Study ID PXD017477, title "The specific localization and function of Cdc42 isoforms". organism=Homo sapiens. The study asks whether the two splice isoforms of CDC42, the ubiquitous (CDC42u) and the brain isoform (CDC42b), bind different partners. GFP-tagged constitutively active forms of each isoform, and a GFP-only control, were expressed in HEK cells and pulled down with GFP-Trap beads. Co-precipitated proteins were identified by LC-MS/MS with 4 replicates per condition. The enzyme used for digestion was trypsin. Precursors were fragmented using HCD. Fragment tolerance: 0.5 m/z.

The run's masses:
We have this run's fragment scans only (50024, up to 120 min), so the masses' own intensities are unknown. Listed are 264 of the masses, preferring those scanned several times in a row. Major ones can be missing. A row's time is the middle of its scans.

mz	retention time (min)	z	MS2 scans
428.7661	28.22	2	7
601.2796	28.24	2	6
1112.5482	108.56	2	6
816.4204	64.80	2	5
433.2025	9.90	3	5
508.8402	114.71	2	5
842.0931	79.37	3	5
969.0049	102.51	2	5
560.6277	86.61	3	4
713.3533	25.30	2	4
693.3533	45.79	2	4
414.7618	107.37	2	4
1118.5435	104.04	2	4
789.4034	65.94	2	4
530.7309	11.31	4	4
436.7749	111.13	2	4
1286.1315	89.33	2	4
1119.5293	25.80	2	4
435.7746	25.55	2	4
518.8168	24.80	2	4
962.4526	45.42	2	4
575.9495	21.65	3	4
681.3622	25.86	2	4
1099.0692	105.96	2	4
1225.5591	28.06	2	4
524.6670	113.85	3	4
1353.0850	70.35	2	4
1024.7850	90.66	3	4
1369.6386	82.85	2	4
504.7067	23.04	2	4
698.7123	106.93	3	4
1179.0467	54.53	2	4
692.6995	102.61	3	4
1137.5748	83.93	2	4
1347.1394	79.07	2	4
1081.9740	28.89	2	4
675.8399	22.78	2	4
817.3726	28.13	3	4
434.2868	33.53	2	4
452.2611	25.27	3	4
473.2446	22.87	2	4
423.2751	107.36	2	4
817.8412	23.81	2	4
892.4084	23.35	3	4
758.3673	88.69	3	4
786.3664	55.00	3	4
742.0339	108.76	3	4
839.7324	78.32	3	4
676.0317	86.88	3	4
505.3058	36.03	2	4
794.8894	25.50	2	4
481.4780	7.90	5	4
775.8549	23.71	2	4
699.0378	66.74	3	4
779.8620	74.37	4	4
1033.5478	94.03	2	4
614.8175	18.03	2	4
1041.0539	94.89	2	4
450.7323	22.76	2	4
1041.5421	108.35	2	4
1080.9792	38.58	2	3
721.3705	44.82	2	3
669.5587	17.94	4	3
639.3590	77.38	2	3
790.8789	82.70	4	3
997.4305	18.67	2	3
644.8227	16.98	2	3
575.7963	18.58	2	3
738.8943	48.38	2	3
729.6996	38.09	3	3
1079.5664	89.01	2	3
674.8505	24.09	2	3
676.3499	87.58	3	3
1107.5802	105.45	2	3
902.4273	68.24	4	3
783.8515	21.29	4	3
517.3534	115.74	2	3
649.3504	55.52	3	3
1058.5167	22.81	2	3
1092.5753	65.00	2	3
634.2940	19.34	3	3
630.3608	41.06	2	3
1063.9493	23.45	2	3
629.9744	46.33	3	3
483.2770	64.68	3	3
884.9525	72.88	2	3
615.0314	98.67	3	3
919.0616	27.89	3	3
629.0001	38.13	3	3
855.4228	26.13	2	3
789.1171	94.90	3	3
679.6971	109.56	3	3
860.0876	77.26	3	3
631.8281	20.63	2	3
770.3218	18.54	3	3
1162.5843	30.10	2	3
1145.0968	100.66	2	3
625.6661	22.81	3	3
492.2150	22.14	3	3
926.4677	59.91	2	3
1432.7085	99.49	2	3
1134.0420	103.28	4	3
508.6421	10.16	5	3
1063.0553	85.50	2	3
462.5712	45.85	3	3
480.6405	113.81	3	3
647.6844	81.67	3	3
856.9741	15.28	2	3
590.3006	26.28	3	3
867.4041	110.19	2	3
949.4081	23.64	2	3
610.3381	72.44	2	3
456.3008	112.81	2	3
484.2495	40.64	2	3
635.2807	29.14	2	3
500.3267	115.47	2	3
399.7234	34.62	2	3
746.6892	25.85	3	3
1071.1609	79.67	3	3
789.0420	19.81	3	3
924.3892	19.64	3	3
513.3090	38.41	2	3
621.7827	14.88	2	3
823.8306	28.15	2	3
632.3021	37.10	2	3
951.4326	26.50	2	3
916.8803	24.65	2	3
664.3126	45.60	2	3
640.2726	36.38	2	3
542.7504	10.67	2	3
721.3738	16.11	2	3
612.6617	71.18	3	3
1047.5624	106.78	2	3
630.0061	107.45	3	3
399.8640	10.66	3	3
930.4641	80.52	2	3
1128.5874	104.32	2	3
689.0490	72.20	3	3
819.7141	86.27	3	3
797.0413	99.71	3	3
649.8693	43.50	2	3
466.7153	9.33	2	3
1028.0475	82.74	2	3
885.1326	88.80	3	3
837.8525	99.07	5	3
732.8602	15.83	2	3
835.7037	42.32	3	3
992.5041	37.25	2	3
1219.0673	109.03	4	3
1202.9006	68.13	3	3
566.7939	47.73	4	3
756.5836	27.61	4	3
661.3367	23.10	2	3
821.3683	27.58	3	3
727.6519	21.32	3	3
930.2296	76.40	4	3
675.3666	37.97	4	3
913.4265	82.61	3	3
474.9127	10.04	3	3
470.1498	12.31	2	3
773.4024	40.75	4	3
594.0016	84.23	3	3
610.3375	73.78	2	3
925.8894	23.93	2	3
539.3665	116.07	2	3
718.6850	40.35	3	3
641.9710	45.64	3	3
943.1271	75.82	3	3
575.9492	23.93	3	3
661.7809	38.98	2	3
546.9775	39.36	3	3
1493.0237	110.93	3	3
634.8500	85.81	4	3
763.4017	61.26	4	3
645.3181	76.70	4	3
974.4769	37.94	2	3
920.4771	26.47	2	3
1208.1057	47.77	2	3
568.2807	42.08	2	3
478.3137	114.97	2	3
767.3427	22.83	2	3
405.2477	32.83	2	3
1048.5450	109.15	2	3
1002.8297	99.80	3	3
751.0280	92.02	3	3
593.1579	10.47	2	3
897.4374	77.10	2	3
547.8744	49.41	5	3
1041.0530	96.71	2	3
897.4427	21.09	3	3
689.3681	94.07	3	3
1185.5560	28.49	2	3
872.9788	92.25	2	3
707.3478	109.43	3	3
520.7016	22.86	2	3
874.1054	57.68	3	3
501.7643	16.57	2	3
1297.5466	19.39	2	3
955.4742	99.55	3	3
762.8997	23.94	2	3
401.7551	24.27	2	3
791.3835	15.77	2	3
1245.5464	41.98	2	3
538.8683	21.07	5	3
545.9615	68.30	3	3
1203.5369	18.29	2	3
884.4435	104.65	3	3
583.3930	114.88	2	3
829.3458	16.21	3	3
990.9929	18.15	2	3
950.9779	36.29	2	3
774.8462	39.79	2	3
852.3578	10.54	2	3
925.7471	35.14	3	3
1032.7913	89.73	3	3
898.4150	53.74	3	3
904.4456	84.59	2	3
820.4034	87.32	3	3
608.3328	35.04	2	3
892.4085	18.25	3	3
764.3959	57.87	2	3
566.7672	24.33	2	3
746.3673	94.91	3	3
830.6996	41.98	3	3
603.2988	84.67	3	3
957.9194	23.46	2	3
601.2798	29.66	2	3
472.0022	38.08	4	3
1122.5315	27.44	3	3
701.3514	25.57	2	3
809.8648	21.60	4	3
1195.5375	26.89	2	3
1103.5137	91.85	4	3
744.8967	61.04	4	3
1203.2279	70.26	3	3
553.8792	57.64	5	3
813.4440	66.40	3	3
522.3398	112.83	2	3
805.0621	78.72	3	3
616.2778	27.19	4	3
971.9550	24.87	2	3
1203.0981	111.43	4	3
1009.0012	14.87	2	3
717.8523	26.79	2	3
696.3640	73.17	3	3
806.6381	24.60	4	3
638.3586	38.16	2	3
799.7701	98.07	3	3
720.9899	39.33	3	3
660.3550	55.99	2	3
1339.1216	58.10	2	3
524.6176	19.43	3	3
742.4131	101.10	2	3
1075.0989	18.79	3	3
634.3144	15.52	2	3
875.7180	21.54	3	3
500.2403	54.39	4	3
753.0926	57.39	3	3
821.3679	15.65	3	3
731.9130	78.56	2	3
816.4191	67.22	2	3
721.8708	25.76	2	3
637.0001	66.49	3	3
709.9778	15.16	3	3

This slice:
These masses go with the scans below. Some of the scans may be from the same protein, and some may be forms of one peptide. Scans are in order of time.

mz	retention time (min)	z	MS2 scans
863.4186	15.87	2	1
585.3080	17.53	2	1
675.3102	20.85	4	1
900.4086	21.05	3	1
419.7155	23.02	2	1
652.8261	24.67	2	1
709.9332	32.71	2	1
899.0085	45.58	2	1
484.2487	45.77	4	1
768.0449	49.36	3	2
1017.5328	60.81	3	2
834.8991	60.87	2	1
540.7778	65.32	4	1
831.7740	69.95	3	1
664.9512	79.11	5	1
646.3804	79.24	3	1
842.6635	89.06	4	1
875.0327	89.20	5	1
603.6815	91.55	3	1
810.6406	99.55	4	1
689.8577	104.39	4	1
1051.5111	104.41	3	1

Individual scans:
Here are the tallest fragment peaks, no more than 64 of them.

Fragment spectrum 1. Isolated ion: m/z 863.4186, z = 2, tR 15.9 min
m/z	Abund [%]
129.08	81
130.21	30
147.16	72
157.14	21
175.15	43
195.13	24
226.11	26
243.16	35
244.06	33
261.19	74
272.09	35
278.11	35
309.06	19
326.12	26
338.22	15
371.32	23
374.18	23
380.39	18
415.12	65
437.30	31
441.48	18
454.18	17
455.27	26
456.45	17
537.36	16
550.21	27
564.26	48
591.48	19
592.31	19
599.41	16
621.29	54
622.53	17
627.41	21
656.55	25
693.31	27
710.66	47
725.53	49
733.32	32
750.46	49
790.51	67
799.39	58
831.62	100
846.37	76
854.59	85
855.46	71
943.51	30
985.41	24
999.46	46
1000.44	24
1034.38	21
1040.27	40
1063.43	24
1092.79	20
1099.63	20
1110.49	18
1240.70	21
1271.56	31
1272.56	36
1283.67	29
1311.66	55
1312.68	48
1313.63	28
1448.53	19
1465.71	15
Peak identities: 147.16 -> y1 +K, 278.11 -> y2 +M, 415.12 -> y3 +H, 599.41 -> y5 +IA, 1099.63 -> y9, 550.21 -> y9(2+), 627.41 -> b4, 999.46 -> b7 +EQD, 564.26 -> b8(2+) +Q, 1240.70 -> b9 +I, 1311.66 -> b10 +A, 656.55 -> b10(2+), 790.51 -> b12(2+) +HM, 261.19 -> y2-NH3, 1110.49 -> b8-NH3, 129.08 -> a1, 1283.67 -> a10, 854.59 -> precursor-H2O(2+), 1000.44 -> b7 M+1, 1312.68 -> b10 M+1
Proposed sequence: RFHWEQDQIAHMK 99%

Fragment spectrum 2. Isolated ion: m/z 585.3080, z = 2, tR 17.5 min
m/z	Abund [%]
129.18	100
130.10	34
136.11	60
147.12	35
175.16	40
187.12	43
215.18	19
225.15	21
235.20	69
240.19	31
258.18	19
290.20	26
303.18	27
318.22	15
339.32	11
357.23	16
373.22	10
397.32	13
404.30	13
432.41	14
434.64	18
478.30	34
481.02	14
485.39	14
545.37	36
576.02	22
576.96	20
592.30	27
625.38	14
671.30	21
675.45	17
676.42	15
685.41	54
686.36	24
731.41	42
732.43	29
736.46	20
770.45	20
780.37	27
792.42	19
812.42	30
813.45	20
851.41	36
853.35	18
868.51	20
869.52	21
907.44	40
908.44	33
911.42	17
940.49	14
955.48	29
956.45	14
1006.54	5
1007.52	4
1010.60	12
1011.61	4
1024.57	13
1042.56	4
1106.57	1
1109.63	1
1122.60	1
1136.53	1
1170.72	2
Peak identities: 175.16 -> y1 +R, 303.18 -> y2 +Q, 545.37 -> y4 +IE, 731.41 -> y5 +W, 868.51 -> y6 +H, 955.48 -> y7 +S, 478.30 -> y7(2+), 215.18 -> b2 +TL, 625.38 -> b5 +SHW, 851.41 -> y6-NH3, 187.12 -> a2, 956.45 -> y7 M+1
Proposed sequence: TLSHWIEQR 99%

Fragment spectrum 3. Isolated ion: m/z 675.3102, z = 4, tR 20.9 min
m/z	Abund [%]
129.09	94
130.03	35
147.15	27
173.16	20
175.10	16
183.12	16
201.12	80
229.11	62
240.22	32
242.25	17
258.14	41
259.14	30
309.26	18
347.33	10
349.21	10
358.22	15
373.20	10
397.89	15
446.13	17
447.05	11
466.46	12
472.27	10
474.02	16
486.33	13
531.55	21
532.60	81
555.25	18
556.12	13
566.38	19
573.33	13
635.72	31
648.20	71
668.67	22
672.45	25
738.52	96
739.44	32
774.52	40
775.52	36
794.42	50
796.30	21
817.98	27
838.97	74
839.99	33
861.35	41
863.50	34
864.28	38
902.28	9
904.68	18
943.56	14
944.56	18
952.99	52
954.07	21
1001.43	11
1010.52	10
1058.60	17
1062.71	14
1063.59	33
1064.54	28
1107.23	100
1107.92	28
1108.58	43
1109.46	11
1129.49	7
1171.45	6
Peak identities: 147.15 -> y1 +K, 349.21 -> y3 +AM, 175.10 -> y3(2+), 1129.49 -> y9, 774.52 -> y13(2+), 838.97 -> y14(2+) +E, 904.68 -> y15(2+) +M, 952.99 -> y16(2+) +P, 635.72 -> y16(3+), 1058.60 -> y18(2+) +PN, 1107.23 -> y19(2+) +P, 738.52 -> y19(3+), 1171.45 -> y20(2+) +K, 229.11 -> b2 +VE, 358.22 -> b3 +E, 486.33 -> b4 +K, 794.42 -> b7 +PPN, 397.89 -> b7(2+), 129.09 -> y1-H2O, 201.12 -> a2
Proposed sequence: VEEKPPNPMEGMTEEQKEHEAMK 99%

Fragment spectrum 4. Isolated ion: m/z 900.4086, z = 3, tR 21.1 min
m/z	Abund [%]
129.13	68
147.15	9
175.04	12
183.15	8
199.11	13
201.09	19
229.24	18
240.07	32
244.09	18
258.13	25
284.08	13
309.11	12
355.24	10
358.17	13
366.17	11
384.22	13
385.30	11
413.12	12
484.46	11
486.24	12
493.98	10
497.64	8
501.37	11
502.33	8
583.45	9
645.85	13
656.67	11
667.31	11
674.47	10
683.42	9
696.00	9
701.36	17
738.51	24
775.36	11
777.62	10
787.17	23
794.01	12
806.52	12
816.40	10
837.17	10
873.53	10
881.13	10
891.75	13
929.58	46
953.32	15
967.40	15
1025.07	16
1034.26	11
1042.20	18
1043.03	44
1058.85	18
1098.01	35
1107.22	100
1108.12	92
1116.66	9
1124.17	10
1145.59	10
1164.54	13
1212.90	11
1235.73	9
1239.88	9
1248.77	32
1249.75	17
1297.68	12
Peak identities: 147.15 -> y1 +K, 240.07 -> y4(2+) +EAM, 497.64 -> y12(3+), 953.32 -> y16(2+), 1058.85 -> y18(2+) +PN, 1107.22 -> y19(2+) +P, 738.51 -> y19(3+), 1235.73 -> y21(2+) +EK, 229.24 -> b2 +VE, 358.17 -> b3 +E, 486.24 -> b4 +K, 583.45 -> b5 +P, 129.13 -> y1-H2O, 1098.01 -> y19-H2O(2+), 873.53 -> b8-H2O, 201.09 -> a2
Proposed sequence: VEEKPPNPMEGMTEEQKEHEAMK via the M+1 peak 40%; else VEEKPPNPMEGMTEEQ[Deamidated]KEHEAMK 25%; else anything else 35%
A deamidated peptide is hard to tell from a heavier isotope of the unmodified one.

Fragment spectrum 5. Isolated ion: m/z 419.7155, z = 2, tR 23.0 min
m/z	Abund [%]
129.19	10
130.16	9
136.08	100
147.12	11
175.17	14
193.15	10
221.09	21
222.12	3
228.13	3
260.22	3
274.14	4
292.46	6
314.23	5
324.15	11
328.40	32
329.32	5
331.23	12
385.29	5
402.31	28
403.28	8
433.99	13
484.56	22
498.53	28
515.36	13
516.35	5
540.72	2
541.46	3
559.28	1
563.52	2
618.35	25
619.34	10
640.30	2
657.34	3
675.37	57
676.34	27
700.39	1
Peak identities: 175.17 -> y1 +R, 274.14 -> y2 +V, 331.23 -> y3 +G, 402.31 -> y4 +A, 515.36 -> y5 +L, 618.35 -> y6 +C, 675.37 -> y7 +G, 221.09 -> b2 +YG, 324.15 -> b3 +C, 314.23 -> y3-NH3, 385.29 -> y4-NH3, 657.34 -> y7-H2O, 193.15 -> a2, 403.28 -> y4 M+1, 516.35 -> y5 M+1, 619.34 -> y6 M+1, 676.34 -> y7 M+1
Proposed sequence: YGCLAGVR 90%

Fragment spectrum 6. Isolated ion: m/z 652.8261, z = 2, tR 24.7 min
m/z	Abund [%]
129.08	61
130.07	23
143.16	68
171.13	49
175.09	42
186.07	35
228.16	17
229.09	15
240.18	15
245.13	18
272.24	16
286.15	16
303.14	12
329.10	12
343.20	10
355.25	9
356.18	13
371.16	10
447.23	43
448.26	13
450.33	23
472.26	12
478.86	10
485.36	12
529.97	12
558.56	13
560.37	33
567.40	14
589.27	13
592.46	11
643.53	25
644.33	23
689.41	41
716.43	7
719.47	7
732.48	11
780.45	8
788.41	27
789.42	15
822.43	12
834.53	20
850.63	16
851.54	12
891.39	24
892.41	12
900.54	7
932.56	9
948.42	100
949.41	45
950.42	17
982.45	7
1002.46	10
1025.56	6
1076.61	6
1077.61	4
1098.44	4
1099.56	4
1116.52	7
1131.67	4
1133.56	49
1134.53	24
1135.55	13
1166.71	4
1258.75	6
Peak identities: 175.09 -> y1 +R, 303.14 -> y2 +Q, 447.23 -> y4 +GS, 560.37 -> y5 +I, 689.41 -> y6 +E, 788.41 -> y7 +V, 891.39 -> y8 +C, 948.42 -> y9 +G, 1076.61 -> y10 +Q, 1133.56 -> y11 +G, 567.40 -> y11(2+), 171.13 -> b2 +AV, 228.16 -> b3 +G, 356.18 -> b4 +Q, 286.15 -> y2-NH3, 1116.52 -> y11-NH3, 143.16 -> a2, 716.43 -> a8, 643.53 -> precursor-H2O(2+), 448.26 -> y4 M+1, 789.42 -> y7 M+1, 892.41 -> y8 M+1, 949.41 -> y9 M+1, 1077.61 -> y10 M+1, 1134.53 -> y11 M+1
Proposed sequence: AVGQGCVEIGSQR via the M+1 peak 90%

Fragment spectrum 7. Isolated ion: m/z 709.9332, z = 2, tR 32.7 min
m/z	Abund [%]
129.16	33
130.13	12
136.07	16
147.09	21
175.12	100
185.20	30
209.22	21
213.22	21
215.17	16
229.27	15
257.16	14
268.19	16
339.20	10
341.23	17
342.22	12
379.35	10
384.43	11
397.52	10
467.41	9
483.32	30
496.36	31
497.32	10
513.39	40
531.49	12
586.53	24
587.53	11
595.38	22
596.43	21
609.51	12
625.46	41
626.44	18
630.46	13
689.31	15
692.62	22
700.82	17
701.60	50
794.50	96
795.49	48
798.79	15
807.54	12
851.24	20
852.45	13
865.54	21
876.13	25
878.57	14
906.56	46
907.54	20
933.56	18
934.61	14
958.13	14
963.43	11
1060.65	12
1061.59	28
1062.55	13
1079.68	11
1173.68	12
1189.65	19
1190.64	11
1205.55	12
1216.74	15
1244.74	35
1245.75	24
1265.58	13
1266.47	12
Peak identities: 175.12 -> y1 +R, 513.39 -> y5, 626.44 -> y6 +L, 794.50 -> y8 +PA, 213.22 -> b2 +LV, 341.23 -> b3 +Q, 625.46 -> b5 +QR, 906.56 -> b8 +PAL, 1060.65 -> b10 +PG, 1173.68 -> b11 +L, 1244.74 -> b12 +A, 933.56 -> y9-NH3, 1061.59 -> y10-NH3, 1189.65 -> y11-NH3, 185.20 -> a2, 878.57 -> a8, 1216.74 -> a12, 700.82 -> precursor-H2O(2+), 795.49 -> y8 M+1, 907.54 -> b8 M+1, 1062.55 -> y10-NH3 M+1, 1190.64 -> y11-NH3 M+1, 1245.75 -> b12 M+1
Proposed sequence: LVQQRPALPGLAR 99%

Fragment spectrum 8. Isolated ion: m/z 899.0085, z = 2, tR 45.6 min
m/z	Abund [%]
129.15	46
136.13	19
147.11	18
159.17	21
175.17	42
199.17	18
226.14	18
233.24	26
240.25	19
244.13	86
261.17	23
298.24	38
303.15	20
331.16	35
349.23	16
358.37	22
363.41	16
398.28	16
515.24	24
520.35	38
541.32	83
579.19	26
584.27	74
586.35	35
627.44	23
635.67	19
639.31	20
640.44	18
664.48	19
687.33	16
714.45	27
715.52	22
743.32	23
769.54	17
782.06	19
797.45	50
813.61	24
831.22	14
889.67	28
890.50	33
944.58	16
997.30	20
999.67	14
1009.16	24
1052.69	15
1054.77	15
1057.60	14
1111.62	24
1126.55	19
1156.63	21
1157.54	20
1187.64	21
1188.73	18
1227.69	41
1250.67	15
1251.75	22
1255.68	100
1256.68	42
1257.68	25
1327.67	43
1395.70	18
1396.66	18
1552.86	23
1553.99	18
Peak identities: 147.11 -> y1 +K, 331.16 -> y3 +SP, 541.32 -> y5 +PL, 640.44 -> y6 +V, 999.67 -> y9 +PYV, 1327.67 -> y12 +QTV, 664.48 -> y12(2+), 797.45 -> b7, 1057.60 -> b9 +PY, 1156.63 -> b10 +V, 1255.68 -> b11 +V, 579.19 -> b5-H2O, 129.15 -> a1, 226.14 -> b2-H2O or y2-H2O, 244.13 -> y2 or b2, 1552.86 -> y14 or b14, 889.67 -> precursor-H2O(2+), 136.13 -> immonium Y, 1256.68 -> b11 M+1
Proposed sequence: RSPQQTVPYVVPLSPK via the M+1 peak 99%

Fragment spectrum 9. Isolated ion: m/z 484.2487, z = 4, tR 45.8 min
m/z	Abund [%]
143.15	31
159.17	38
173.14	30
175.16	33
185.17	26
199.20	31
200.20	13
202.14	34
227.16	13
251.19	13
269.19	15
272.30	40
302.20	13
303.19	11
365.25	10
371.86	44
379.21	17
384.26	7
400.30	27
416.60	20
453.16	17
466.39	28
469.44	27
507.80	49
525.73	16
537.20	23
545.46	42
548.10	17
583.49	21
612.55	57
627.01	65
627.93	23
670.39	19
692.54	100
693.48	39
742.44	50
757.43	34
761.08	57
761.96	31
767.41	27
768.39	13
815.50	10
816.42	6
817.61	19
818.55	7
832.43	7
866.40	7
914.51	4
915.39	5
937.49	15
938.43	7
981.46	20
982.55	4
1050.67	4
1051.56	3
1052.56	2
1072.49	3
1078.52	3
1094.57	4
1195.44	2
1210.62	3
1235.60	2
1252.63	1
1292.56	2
Peak identities: 175.16 -> y1 +R, 272.30 -> y4(2+) +VIR, 365.25 -> y6(2+) +AD, 832.43 -> y7 +C, 416.60 -> y7(2+), 466.39 -> y8(2+) +V, 545.46 -> y10(2+) +SA, 1252.63 -> y11 +Y, 627.01 -> y11(2+), 692.54 -> y12(2+) +M, 761.08 -> y13(2+) +H, 507.80 -> y13(3+), 817.61 -> y14(2+) +L, 583.49 -> y15(3+) +N, 612.55 -> y16(3+) +S, 815.50 -> y7-NH3, 1072.49 -> y10-NH3, 915.39 -> b8-NH3, 159.17 -> a2, 816.42 -> y7-NH3 M+1
Proposed sequence: VSNLHMYSAVCADVIRR 90%

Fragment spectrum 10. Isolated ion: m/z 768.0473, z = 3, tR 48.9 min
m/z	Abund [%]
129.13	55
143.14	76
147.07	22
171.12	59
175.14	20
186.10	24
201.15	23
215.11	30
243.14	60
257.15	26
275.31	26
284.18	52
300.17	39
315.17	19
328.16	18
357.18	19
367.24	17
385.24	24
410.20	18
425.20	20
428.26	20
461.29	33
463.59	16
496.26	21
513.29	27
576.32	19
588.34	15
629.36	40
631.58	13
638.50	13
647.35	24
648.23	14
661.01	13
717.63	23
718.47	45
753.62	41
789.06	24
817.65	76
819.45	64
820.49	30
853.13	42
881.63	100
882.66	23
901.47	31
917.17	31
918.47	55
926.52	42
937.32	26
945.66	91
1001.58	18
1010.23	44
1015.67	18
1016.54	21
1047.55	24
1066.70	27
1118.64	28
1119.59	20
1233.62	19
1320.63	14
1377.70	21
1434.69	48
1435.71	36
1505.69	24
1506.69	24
Peak identities: 147.07 -> y1 +K, 275.31 -> y2 +K, 461.29 -> y3 +W, 576.32 -> y4 +D, 647.35 -> y5 +A, 718.47 -> y6 +A, 819.45 -> y7 +T, 410.20 -> y7(2+), 918.47 -> y8 +V, 1047.55 -> y9 +E, 1118.64 -> y10 +A, 1233.62 -> y11 +D, 1320.63 -> y12 +S, 661.01 -> y12(2+), 1377.70 -> y13 +G, 1434.69 -> y14 +G, 1505.69 -> y15 +A, 753.62 -> y15(2+), 789.06 -> y16(2+) +A, 817.65 -> y17(2+) +G, 853.13 -> y18(2+) +A, 881.63 -> y19(2+) +G, 588.34 -> y19(3+), 917.17 -> y20(2+) +A, 945.66 -> y21(2+) +G, 1010.23 -> y22(2+) +E, 1066.70 -> y23(2+) +L, 171.12 -> b2 +GI, 284.18 -> b3 +L, 463.59 -> b12(2+), 129.13 -> y1-H2O, 257.15 -> y2-H2O, 629.36 -> y5-H2O, 901.47 -> y8-NH3, 143.14 -> a2, 385.24 -> a4, 513.29 -> a6, 820.49 -> y7 M+1, 1119.59 -> y10 M+1, 1435.71 -> y14 M+1, 1506.69 -> y15 M+1
Proposed sequence: GILEGAGAGAAGGSDAEVTAADWKK 99%

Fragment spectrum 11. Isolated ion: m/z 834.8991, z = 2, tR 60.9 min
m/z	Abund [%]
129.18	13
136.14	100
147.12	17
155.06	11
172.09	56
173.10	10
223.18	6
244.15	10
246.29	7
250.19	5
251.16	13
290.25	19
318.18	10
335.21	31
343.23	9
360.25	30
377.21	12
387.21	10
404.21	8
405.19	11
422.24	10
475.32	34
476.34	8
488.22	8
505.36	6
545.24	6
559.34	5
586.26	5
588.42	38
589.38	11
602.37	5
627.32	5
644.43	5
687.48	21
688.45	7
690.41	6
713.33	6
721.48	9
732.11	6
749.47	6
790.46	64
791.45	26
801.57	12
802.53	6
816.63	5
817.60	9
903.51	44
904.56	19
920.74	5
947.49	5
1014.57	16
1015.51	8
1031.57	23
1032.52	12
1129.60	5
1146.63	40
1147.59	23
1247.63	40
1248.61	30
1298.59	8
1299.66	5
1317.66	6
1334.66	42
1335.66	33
Peak identities: 147.12 -> y1 +K, 246.29 -> y2 +V, 360.25 -> y3 +N, 475.32 -> y4 +D, 588.42 -> y5 +L, 687.48 -> y6 +V, 790.46 -> y7 +C, 903.51 -> y8 +L, 1031.57 -> y9 +Q, 1146.63 -> y10 +D, 1247.63 -> y11 +T, 1334.66 -> y12 +S, 172.09 -> b2 +GN, 335.21 -> b3 +Y, 422.24 -> b4 +S, 129.18 -> y1-H2O, 343.23 -> y3-NH3, 1014.57 -> y9-NH3, 1129.60 -> y10-NH3, 1317.66 -> y12-NH3, 155.06 -> b2-NH3, 318.18 -> b3-NH3, 404.21 -> b4-H2O, 405.19 -> b4-NH3, 505.36 -> b5-H2O, 136.14 -> immonium Y, 476.34 -> y4 M+1, 589.38 -> y5 M+1, 688.45 -> y6 M+1, 791.45 -> y7 M+1, 904.56 -> y8 M+1, 1015.51 -> y9-NH3 M+1, 1032.52 -> y9 M+1, 1147.59 -> y10 M+1, 1248.61 -> y11 M+1, 1335.66 -> y12 M+1
Proposed sequence: GNYSTDQLCVLDNVK 90%

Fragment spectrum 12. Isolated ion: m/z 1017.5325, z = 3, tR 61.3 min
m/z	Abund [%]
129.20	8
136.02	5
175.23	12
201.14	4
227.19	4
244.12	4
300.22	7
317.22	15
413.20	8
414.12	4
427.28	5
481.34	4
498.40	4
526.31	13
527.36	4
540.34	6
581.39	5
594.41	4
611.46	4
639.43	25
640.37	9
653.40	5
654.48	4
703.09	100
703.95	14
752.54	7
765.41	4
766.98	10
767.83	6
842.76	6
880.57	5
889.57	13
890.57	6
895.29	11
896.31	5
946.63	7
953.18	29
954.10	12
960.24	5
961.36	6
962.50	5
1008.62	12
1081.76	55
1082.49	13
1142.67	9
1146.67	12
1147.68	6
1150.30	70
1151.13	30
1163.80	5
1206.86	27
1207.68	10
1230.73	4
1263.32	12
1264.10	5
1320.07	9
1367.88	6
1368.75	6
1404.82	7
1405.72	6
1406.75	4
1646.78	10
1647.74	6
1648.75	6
Peak identities: 175.23 -> y1 +R, 317.22 -> y3 +AA, 765.41 -> y7, 1404.82 -> y13, 703.09 -> y13(2+), 953.18 -> y18(2+), 1081.76 -> y21(2+) +GAE, 1150.30 -> y22(2+) +H, 1206.86 -> y23(2+) +L, 1263.32 -> y24(2+) +L, 1320.07 -> y25(2+) +L, 413.20 -> b4, 526.31 -> b5 +L, 639.43 -> b6 +L, 752.54 -> b7 +L, 889.57 -> b8 +H, 946.63 -> b9 +G, 1146.67 -> b11 +AE, 1646.78 -> b16, 1008.62 -> y19-H2O(2+), 498.40 -> a5, 611.46 -> a6, 527.36 -> b5 M+1, 640.37 -> b6 M+1, 890.57 -> b8 M+1, 1147.68 -> b11 M+1, 1405.72 -> y13 M+1, 1647.74 -> b16 M+1
Proposed sequence: VAELLLLHGAEPNCADPATLTRPVHDAAR 90%

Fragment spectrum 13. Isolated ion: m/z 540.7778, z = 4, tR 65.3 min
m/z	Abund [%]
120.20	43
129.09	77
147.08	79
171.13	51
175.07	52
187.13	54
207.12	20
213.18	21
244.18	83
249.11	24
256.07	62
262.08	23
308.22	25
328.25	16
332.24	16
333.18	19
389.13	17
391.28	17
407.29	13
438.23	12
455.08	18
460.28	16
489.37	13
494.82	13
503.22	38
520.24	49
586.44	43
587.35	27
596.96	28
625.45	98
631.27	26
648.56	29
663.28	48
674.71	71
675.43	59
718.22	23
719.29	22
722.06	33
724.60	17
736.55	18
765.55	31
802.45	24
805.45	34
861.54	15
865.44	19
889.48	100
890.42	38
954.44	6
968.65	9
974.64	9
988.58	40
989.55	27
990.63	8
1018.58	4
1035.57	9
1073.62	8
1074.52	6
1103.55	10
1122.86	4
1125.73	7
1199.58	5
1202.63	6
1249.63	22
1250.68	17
Peak identities: 147.08 -> y1 +K, 244.18 -> y2 +P, 391.28 -> y3 +F, 889.48 -> y8, 988.58 -> y9 +V, 494.82 -> y9(2+), 1125.73 -> y10 +H, 648.56 -> y12(2+) +GI, 722.06 -> y13(2+) +F, 765.55 -> y14(2+) +S, 503.22 -> b5, 631.27 -> b6 +Q, 718.22 -> b7 +S, 865.44 -> b8 +F, 1035.57 -> b10 +GI, 736.55 -> b14(2+), 129.09 -> y1-H2O, 1018.58 -> b10-NH3, 120.20 -> immonium F, 890.42 -> y8 M+1, 989.55 -> y9 M+1
Proposed sequence: KGVCDQSFGIHVAELANFPK 90%

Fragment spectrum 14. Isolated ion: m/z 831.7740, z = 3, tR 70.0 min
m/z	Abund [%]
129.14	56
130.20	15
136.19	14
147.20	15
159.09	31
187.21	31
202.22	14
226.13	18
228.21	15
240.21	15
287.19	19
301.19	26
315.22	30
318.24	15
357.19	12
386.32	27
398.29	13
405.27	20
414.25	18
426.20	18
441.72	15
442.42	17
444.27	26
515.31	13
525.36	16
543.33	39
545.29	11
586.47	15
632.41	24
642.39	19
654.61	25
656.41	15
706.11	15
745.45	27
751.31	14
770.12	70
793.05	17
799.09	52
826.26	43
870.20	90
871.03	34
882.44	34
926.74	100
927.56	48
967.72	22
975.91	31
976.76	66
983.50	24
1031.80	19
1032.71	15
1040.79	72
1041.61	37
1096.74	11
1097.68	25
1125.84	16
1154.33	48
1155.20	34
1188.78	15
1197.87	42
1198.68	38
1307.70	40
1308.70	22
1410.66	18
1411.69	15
Peak identities: 147.20 -> y1 +K, 318.24 -> y3 +GN, 405.27 -> y4 +S, 632.41 -> y6 +NL, 745.45 -> y7 +L, 882.44 -> y8 +H, 441.72 -> y8(2+), 983.50 -> y9 +T, 1096.74 -> y10 +L, 1307.70 -> y12 +PN, 654.61 -> y12(2+), 1410.66 -> y13 +C, 706.11 -> y13(2+), 770.12 -> y14(2+) +K, 870.20 -> y16(2+) +AE, 926.74 -> y17(2+) +L, 975.91 -> y18(2+) +V, 1040.79 -> y19(2+) +E, 1125.84 -> y21(2+) +GL, 1154.33 -> y22(2+) +G, 1197.87 -> y23(2+) +S, 799.09 -> y23(3+), 187.21 -> b2 +VS, 301.19 -> b4 +GG, 414.25 -> b5 +L, 543.33 -> b6 +E, 129.14 -> y1-H2O, 1031.80 -> y19-H2O(2+), 1188.78 -> y23-H2O(2+), 226.13 -> b3-H2O, 525.36 -> b6-H2O, 159.09 -> a2, 515.31 -> a6, 642.39 -> b7 or b13(2+), 1308.70 -> y12 M+1, 1411.69 -> y13 M+1
Proposed sequence: VSGGLEVLAEKCPNLTHLNLSGNK 90%

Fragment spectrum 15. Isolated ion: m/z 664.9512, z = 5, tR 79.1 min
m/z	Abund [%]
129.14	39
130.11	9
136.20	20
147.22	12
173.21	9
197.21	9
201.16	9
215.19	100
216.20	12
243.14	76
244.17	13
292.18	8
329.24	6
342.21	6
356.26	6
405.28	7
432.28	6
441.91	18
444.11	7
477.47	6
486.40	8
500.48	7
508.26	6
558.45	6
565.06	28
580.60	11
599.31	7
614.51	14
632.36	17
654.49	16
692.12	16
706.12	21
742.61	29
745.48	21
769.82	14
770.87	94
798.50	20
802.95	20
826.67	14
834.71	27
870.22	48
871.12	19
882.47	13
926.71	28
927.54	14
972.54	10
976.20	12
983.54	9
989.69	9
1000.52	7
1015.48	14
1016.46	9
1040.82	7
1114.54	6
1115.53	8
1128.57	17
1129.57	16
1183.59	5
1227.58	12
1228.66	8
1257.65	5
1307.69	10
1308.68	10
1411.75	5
Against scan 14, this peptide measures about 827.42 Da heavier. The peaks in common include that scan's y9, y12, y12(2+), y13(2+), y16(2+), y17(2+), y18(2+) and y19(2+). Moved by the same mass: scan 14's b4 to 1128.57 (b11 here).
Peak identities: 147.22 -> y1 +K, 405.28 -> y4 +SGN, 632.36 -> y6 +NL, 745.48 -> y7 +L, 882.47 -> y8 +H, 441.91 -> y8(2+), 983.54 -> y9 +T, 1307.69 -> y12 +PNL, 654.49 -> y12(2+), 706.12 -> y13(2+) +C, 834.71 -> y15(2+) +EK, 870.22 -> y16(2+) +A, 580.60 -> y16(3+), 926.71 -> y17(2+) +L, 976.20 -> y18(2+) +V, 1040.82 -> y19(2+) +E, 243.14 -> b2 +LE, 356.26 -> b3 +L, 558.45 -> b5 +SD, 508.26 -> b9(2+), 1128.57 -> b11 +GG, 565.06 -> b11(2+), 742.61 -> b21(3+), 129.14 -> y1-H2O, 215.19 -> a2, 769.82 -> y22(3+) or y14(2+), 1308.68 -> y12 M+1
Proposed sequence: LELSDNRVSGGLEVLAEKCPNLTHLNLSGNK 90%

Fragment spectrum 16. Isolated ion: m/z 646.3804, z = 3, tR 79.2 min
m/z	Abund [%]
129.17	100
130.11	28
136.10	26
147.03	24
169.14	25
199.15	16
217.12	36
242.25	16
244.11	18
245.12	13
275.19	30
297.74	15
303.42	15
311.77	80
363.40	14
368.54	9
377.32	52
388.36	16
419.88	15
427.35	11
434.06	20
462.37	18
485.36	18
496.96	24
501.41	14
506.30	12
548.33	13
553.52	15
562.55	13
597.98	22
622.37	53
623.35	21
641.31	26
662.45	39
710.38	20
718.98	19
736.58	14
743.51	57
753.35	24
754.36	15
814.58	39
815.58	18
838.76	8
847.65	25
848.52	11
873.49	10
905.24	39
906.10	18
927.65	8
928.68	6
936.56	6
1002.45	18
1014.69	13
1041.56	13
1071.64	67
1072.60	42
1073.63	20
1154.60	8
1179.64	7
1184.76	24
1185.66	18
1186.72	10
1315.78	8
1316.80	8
Peak identities: 147.03 -> y1 +K, 275.19 -> y2 +K, 388.36 -> y3 +L, 501.41 -> y4 +L, 743.51 -> y6 +EI, 814.58 -> y7 +A, 927.65 -> y8 +L, 1014.69 -> y9 +S, 1071.64 -> y10 +G, 1184.76 -> y11 +I, 1315.78 -> y12 +M, 847.65 -> y16(2+), 905.24 -> y17(2+) +D, 244.11 -> b2 +KD, 485.36 -> b5 +GAL, 622.37 -> b6 +H, 311.77 -> b6(2+), 753.35 -> b7 +M, 377.32 -> b7(2+), 462.37 -> b9(2+) +IG, 562.55 -> b11(2+) +SL, 662.45 -> b13(2+) +AE, 718.98 -> b14(2+) +I, 129.17 -> y1-H2O, 838.76 -> y16-H2O(2+), 496.96 -> b10-H2O(2+), 553.52 -> b11-H2O(2+), 597.98 -> b12(2+) or b17(3+), 623.35 -> b6 M+1, 815.58 -> y7 M+1, 928.68 -> y8 M+1, 1072.60 -> y10 M+1, 1185.66 -> y11 M+1
Proposed sequence: KDGALHMIGSLAEILLKK 99%

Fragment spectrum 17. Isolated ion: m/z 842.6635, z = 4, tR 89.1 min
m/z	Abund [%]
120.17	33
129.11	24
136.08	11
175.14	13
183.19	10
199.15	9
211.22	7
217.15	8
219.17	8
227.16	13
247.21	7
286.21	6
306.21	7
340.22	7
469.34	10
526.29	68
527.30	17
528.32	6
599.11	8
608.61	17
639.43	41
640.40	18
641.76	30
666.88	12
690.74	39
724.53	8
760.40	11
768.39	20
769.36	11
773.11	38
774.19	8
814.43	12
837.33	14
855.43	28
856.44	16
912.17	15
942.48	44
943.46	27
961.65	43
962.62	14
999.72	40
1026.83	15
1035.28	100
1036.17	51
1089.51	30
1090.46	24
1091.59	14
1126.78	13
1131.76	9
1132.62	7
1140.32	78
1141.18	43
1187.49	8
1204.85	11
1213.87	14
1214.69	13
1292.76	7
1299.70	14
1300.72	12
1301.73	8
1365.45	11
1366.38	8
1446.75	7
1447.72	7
Peak identities: 175.14 -> y1 +R, 306.21 -> y2 +M, 469.34 -> y3 +Y, 526.29 -> y4 +G, 639.43 -> y5 +L, 768.39 -> y6 +E, 855.43 -> y7 +S, 942.48 -> y8 +S, 1089.51 -> y9 +F, 1299.70 -> y11 +PL, 1446.75 -> y12 +F, 912.17 -> b14(2+), 608.61 -> b14(3+), 961.65 -> b15(2+) +V, 1035.28 -> b16(2+) +F, 690.74 -> b16(3+), 1140.32 -> b18(2+) +PL, 760.40 -> b18(3+), 1213.87 -> b19(2+) +F, 1365.45 -> b22(2+) +SSE, 837.33 -> y7-H2O, 1204.85 -> b19-H2O(2+), 120.17 -> immonium F, 136.08 -> immonium Y, 527.30 -> y4 M+1, 640.40 -> y5 M+1, 769.36 -> y6 M+1, 856.44 -> y7 M+1, 943.46 -> y8 M+1, 1090.46 -> y9 M+1, 1447.72 -> y12 M+1
Proposed sequence: KIYKDQMEYMLQNHVFPLFSSELGYMR 99%

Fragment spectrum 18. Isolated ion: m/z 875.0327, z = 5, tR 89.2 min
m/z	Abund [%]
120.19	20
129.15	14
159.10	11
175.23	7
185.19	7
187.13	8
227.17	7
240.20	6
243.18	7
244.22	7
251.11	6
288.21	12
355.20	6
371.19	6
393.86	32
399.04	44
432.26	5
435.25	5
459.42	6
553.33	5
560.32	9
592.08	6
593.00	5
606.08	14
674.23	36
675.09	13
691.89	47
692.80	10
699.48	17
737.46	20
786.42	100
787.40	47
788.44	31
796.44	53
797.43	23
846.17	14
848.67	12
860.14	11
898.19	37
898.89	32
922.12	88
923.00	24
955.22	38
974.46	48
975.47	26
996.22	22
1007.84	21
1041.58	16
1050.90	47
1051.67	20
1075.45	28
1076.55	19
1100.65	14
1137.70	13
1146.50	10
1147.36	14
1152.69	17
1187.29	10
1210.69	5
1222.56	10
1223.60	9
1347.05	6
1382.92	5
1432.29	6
Peak identities: 175.23 -> y1 +R, 432.26 -> y3 +WA, 560.32 -> y4 +Q, 786.42 -> y6 +PE, 393.86 -> y6(2+), 459.42 -> y7(2+) +M, 974.46 -> y8 +G, 1075.45 -> y9 +T, 1222.56 -> y10 +F, 1210.69 -> b10, 606.08 -> b10(2+), 1137.70 -> b19(2+), 1187.29 -> b20(2+) +V, 860.14 -> b22(3+) +GF, 1347.05 -> b23(2+) +D, 922.12 -> b24(3+) +A, 1007.84 -> b27(3+) +VTG, 1050.90 -> b28(3+) +E, 240.20 -> b2-H2O, 898.19 -> b23(3+) or y16(2+), 955.22 -> b25(3+) or y25(3+), 120.19 -> immonium F, 159.10 -> immonium W, 787.40 -> y6 M+1, 975.47 -> y8 M+1, 1076.55 -> y9 M+1, 1223.60 -> y10 M+1
Proposed sequence: KEKERPEISLPSDFEHTIHVGFDAVTGEFTGMPEQWAR 99%

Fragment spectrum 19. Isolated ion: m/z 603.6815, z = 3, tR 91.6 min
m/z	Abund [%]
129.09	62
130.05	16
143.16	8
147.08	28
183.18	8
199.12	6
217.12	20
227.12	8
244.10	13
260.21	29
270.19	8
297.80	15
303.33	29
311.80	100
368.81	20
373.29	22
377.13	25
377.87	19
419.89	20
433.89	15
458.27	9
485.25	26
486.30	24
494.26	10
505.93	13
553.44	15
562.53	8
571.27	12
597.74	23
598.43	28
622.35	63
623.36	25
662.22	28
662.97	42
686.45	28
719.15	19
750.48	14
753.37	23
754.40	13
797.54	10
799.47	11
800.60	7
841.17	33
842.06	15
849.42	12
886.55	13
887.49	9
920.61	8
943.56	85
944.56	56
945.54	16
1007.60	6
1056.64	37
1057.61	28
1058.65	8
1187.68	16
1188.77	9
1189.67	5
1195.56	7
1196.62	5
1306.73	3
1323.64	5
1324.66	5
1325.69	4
Against scan 16, this peptide measures about 128.10 Da lighter. Recurring here: scan 16's b5, b6, b6(2+), b7, b7(2+), b11(2+), b14(2+) and y1. Moved by the same mass: scan 16's y3 to 260.21 (y2 here), y4 to 373.29 (y3 here), y7 to 686.45 (y6 here), y8 to 799.47 (y7 here), y9 to 886.55 (y8 here).
Peak identities: 147.08 -> y1 +K, 260.21 -> y2 +L, 373.29 -> y3 +L, 686.45 -> y6 +AEI, 799.47 -> y7 +L, 886.55 -> y8 +S, 943.56 -> y9 +G, 1056.64 -> y10 +I, 1187.68 -> y11 +M, 1324.66 -> y12 +H, 662.97 -> y12(2+), 841.17 -> y16(2+), 244.10 -> b2 +KD, 485.25 -> b5 +GAL, 622.35 -> b6 +H, 311.80 -> b6(2+), 753.37 -> b7 +M, 377.13 -> b7(2+), 433.89 -> b8(2+) +I, 505.93 -> b10(2+) +GS, 562.53 -> b11(2+) +L, 1323.64 -> b13 +AE, 719.15 -> b14(2+) +I, 129.09 -> y1-H2O, 227.12 -> b2-NH3, 849.42 -> b8-NH3, 553.44 -> b11-H2O(2+), 623.36 -> b6 M+1, 754.40 -> b7 M+1, 800.60 -> y7 M+1, 887.49 -> y8 M+1, 944.56 -> y9 M+1, 1057.61 -> y10 M+1, 1188.77 -> y11 M+1, 1325.69 -> y12 M+1
Proposed sequence: KDGALHMIGSLAEILLK 99%

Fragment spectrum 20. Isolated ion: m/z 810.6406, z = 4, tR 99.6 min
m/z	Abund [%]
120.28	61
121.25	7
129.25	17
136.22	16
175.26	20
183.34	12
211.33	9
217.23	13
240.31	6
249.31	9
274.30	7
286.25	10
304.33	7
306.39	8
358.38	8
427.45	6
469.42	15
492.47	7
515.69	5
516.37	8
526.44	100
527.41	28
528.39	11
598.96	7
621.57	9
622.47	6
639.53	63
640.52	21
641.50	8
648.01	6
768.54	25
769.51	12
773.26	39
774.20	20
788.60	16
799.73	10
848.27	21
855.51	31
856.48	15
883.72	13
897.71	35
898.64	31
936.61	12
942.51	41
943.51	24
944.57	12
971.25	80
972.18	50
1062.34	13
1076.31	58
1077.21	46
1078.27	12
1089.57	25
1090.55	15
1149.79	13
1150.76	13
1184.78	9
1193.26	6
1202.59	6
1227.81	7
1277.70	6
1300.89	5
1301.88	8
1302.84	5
Compared with scan 17, this peptide measures about 128.09 Da lighter. The peaks in common include scan 17's y2, y3, y4, y5, y6, y7, y8 and y9. Shifted by that mass, divided by the ion's charge: that scan's b14(2+) to 848.27 (b13(2+) here), b15(2+) to 897.71 (b14(2+) here), b16(2+) to 971.25 (b15(2+) here), b16(3+) to 648.01 (b15(3+) here), b18(2+) to 1076.31 (b17(2+) here).
Peak identities: 175.26 -> y1 +R, 306.39 -> y2 +M, 469.42 -> y3 +Y, 526.44 -> y4 +G, 639.53 -> y5 +L, 768.54 -> y6 +E, 855.51 -> y7 +S, 942.51 -> y8 +S, 1089.57 -> y9 +F, 773.26 -> y13(2+), 848.27 -> b13(2+), 897.71 -> b14(2+) +V, 598.96 -> b14(3+), 971.25 -> b15(2+) +F, 648.01 -> b15(3+), 1076.31 -> b17(2+) +PL, 1149.79 -> b18(2+) +F, 1193.26 -> b19(2+) +S, 621.57 -> y5-H2O, 1227.81 -> b20-H2O(2+), 249.31 -> a2, 492.47 -> a4, 120.28 -> immonium F, 136.22 -> immonium Y, 527.41 -> y4 M+1, 640.52 -> y5 M+1, 769.51 -> y6 M+1, 856.48 -> y7 M+1, 943.51 -> y8 M+1, 1090.55 -> y9 M+1
Proposed sequence: IYKDQMEYMLQNHVFPLFSSELGYMR 99%

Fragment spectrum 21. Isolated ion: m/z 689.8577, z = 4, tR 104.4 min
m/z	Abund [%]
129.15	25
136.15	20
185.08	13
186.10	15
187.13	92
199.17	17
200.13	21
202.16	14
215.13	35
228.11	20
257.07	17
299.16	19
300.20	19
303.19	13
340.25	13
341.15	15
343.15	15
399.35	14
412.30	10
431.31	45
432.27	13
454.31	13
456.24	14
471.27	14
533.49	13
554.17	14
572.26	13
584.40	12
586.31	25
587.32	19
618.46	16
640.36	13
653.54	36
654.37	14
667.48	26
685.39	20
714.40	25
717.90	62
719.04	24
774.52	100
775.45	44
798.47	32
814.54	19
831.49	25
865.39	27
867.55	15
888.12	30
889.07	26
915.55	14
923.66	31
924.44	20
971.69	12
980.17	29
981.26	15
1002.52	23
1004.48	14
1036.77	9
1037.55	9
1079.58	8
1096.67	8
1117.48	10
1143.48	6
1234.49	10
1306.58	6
Peak identities: 303.19 -> y2 +RK, 431.31 -> y3 +Q, 865.39 -> y7, 1002.52 -> y8 +H, 1234.49 -> y10 +CE, 717.90 -> y12(2+) +EA, 774.52 -> y13(2+) +L, 888.12 -> y15(2+) +NI, 923.66 -> y16(2+) +A, 980.17 -> y17(2+) +L, 1036.77 -> y18(2+) +I, 1143.48 -> y20(2+) +TL, 215.13 -> b2 +TI, 343.15 -> b3 +Q, 471.27 -> b4 +Q, 572.26 -> b5 +T, 685.39 -> b6 +L, 798.47 -> b7 +I, 1096.67 -> b10 +LAN, 129.15 -> y1-H2O, 454.31 -> b4-NH3, 667.48 -> b6-H2O, 1079.58 -> b10-NH3, 187.13 -> a2, 432.27 -> y3 M+1
Proposed sequence: TIQQTLILANILEACEHMTSDQRK 90%

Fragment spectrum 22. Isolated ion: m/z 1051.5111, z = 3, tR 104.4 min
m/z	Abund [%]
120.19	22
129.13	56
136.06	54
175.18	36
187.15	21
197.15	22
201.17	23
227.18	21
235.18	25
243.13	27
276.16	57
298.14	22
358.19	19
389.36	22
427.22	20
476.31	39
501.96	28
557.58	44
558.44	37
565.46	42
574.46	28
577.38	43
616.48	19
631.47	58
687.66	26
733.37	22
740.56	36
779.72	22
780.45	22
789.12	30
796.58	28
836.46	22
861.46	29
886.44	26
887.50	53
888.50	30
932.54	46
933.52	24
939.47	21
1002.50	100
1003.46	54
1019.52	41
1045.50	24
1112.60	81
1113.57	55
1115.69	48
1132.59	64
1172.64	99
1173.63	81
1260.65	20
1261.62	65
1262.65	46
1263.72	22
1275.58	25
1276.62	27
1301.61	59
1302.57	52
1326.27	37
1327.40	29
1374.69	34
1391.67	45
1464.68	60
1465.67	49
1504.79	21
Peak identities: 175.18 -> y1 +R, 886.44 -> y8, 1112.60 -> y10 +PE, 1275.58 -> y11 +Y, 616.48 -> b5, 1261.62 -> b11, 631.47 -> b11(2+), 1374.69 -> b12 +L, 939.47 -> b16(2+), 1045.50 -> precursor-H2O(3+), 120.19 -> immonium F, 136.06 -> immonium Y, 1113.57 -> y10 M+1, 1262.65 -> b11 M+1
Proposed sequence: QRDSEMGQ[Deamidated]QSLLFQIDYPEIAEGIMPR 20%; else Q[Deamidated]RDSEMGQQSLLFQIDYPEIAEGIMPR 15%; else QRDSEMGQQ[Deamidated]SLLFQIDYPEIAEGIMPR 10%; else QRDSEMGQQSLLFQIDYPEIAEGIMPR via the M+1 peak 5%; else anything else 50%

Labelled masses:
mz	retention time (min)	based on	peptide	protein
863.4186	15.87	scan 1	RFHWEQDQIAHMK	ABCF2
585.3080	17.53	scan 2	TLSHWIEQR	TANGO6
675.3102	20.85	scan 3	VEEKPPNPMEGMTEEQKEHEAMK	RIC8A
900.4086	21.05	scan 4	VEEKPPNPMEGMTEEQKEHEAMK via the M+1 peak (only a guess)	RIC8A, if the peptide is right
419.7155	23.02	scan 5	YGCLAGVR	RCC2
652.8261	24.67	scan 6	AVGQGCVEIGSQR via the M+1 peak	RB1
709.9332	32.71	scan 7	LVQQRPALPGLAR	HEATR3
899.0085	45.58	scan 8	RSPQQTVPYVVPLSPK via the M+1 peak	SCML2
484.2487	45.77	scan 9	VSNLHMYSAVCADVIRR	EIF2B5
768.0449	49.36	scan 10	GILEGAGAGAAGGSDAEVTAADWKK	TANGO6
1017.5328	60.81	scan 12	VAELLLLHGAEPNCADPATLTRPVHDAAR	CDKN2A (or a close relative)
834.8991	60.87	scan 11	GNYSTDQLCVLDNVK	HEATR3
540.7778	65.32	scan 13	KGVCDQSFGIHVAELANFPK	MSH2
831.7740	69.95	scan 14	VSGGLEVLAEKCPNLTHLNLSGNK	ANP32A
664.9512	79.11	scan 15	LELSDNRVSGGLEVLAEKCPNLTHLNLSGNK	ANP32A
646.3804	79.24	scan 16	KDGALHMIGSLAEILLKK	IPO7
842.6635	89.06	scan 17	KIYKDQMEYMLQNHVFPLFSSELGYMR	IPO7
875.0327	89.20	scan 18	KEKERPEISLPSDFEHTIHVGFDAVTGEFTGMPEQWAR	PAK1
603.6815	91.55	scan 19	KDGALHMIGSLAEILLK	IPO7
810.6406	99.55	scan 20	IYKDQMEYMLQNHVFPLFSSELGYMR	IPO7
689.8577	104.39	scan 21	TIQQTLILANILEACEHMTSDQRK	EXOSC3
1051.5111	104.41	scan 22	QRDSEMGQ[Deamidated]QSLLFQIDYPEIAEGIMPR (only a guess)	SF3A2, if the peptide is right

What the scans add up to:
- Scans 2 and 10: 2 peptides of Transport and Golgi organization protein 6 homolog (TANGO6, Q9C0B7). These scans cover residues 325-349 and 860-868 of its 1094 residues.
- Scans 7 and 11: 2 peptides of HEAT repeat-containing protein 3 (HEATR3, Q7Z4Q2). These scans cover residues 65-77 and 647-661 of its 680 residues.
- Scans 14 and 15: 2 peptides of Acidic leucine-rich nuclear phosphoprotein 32 family member A (ANP32A, P39687). These scans cover residues 69-99 of its 249 residues.
- Scans 16, 17, 19 and 20: 4 peptides of Importin-7 (IPO7, O95373). These scans cover residues 429-473 of its 1038 residues.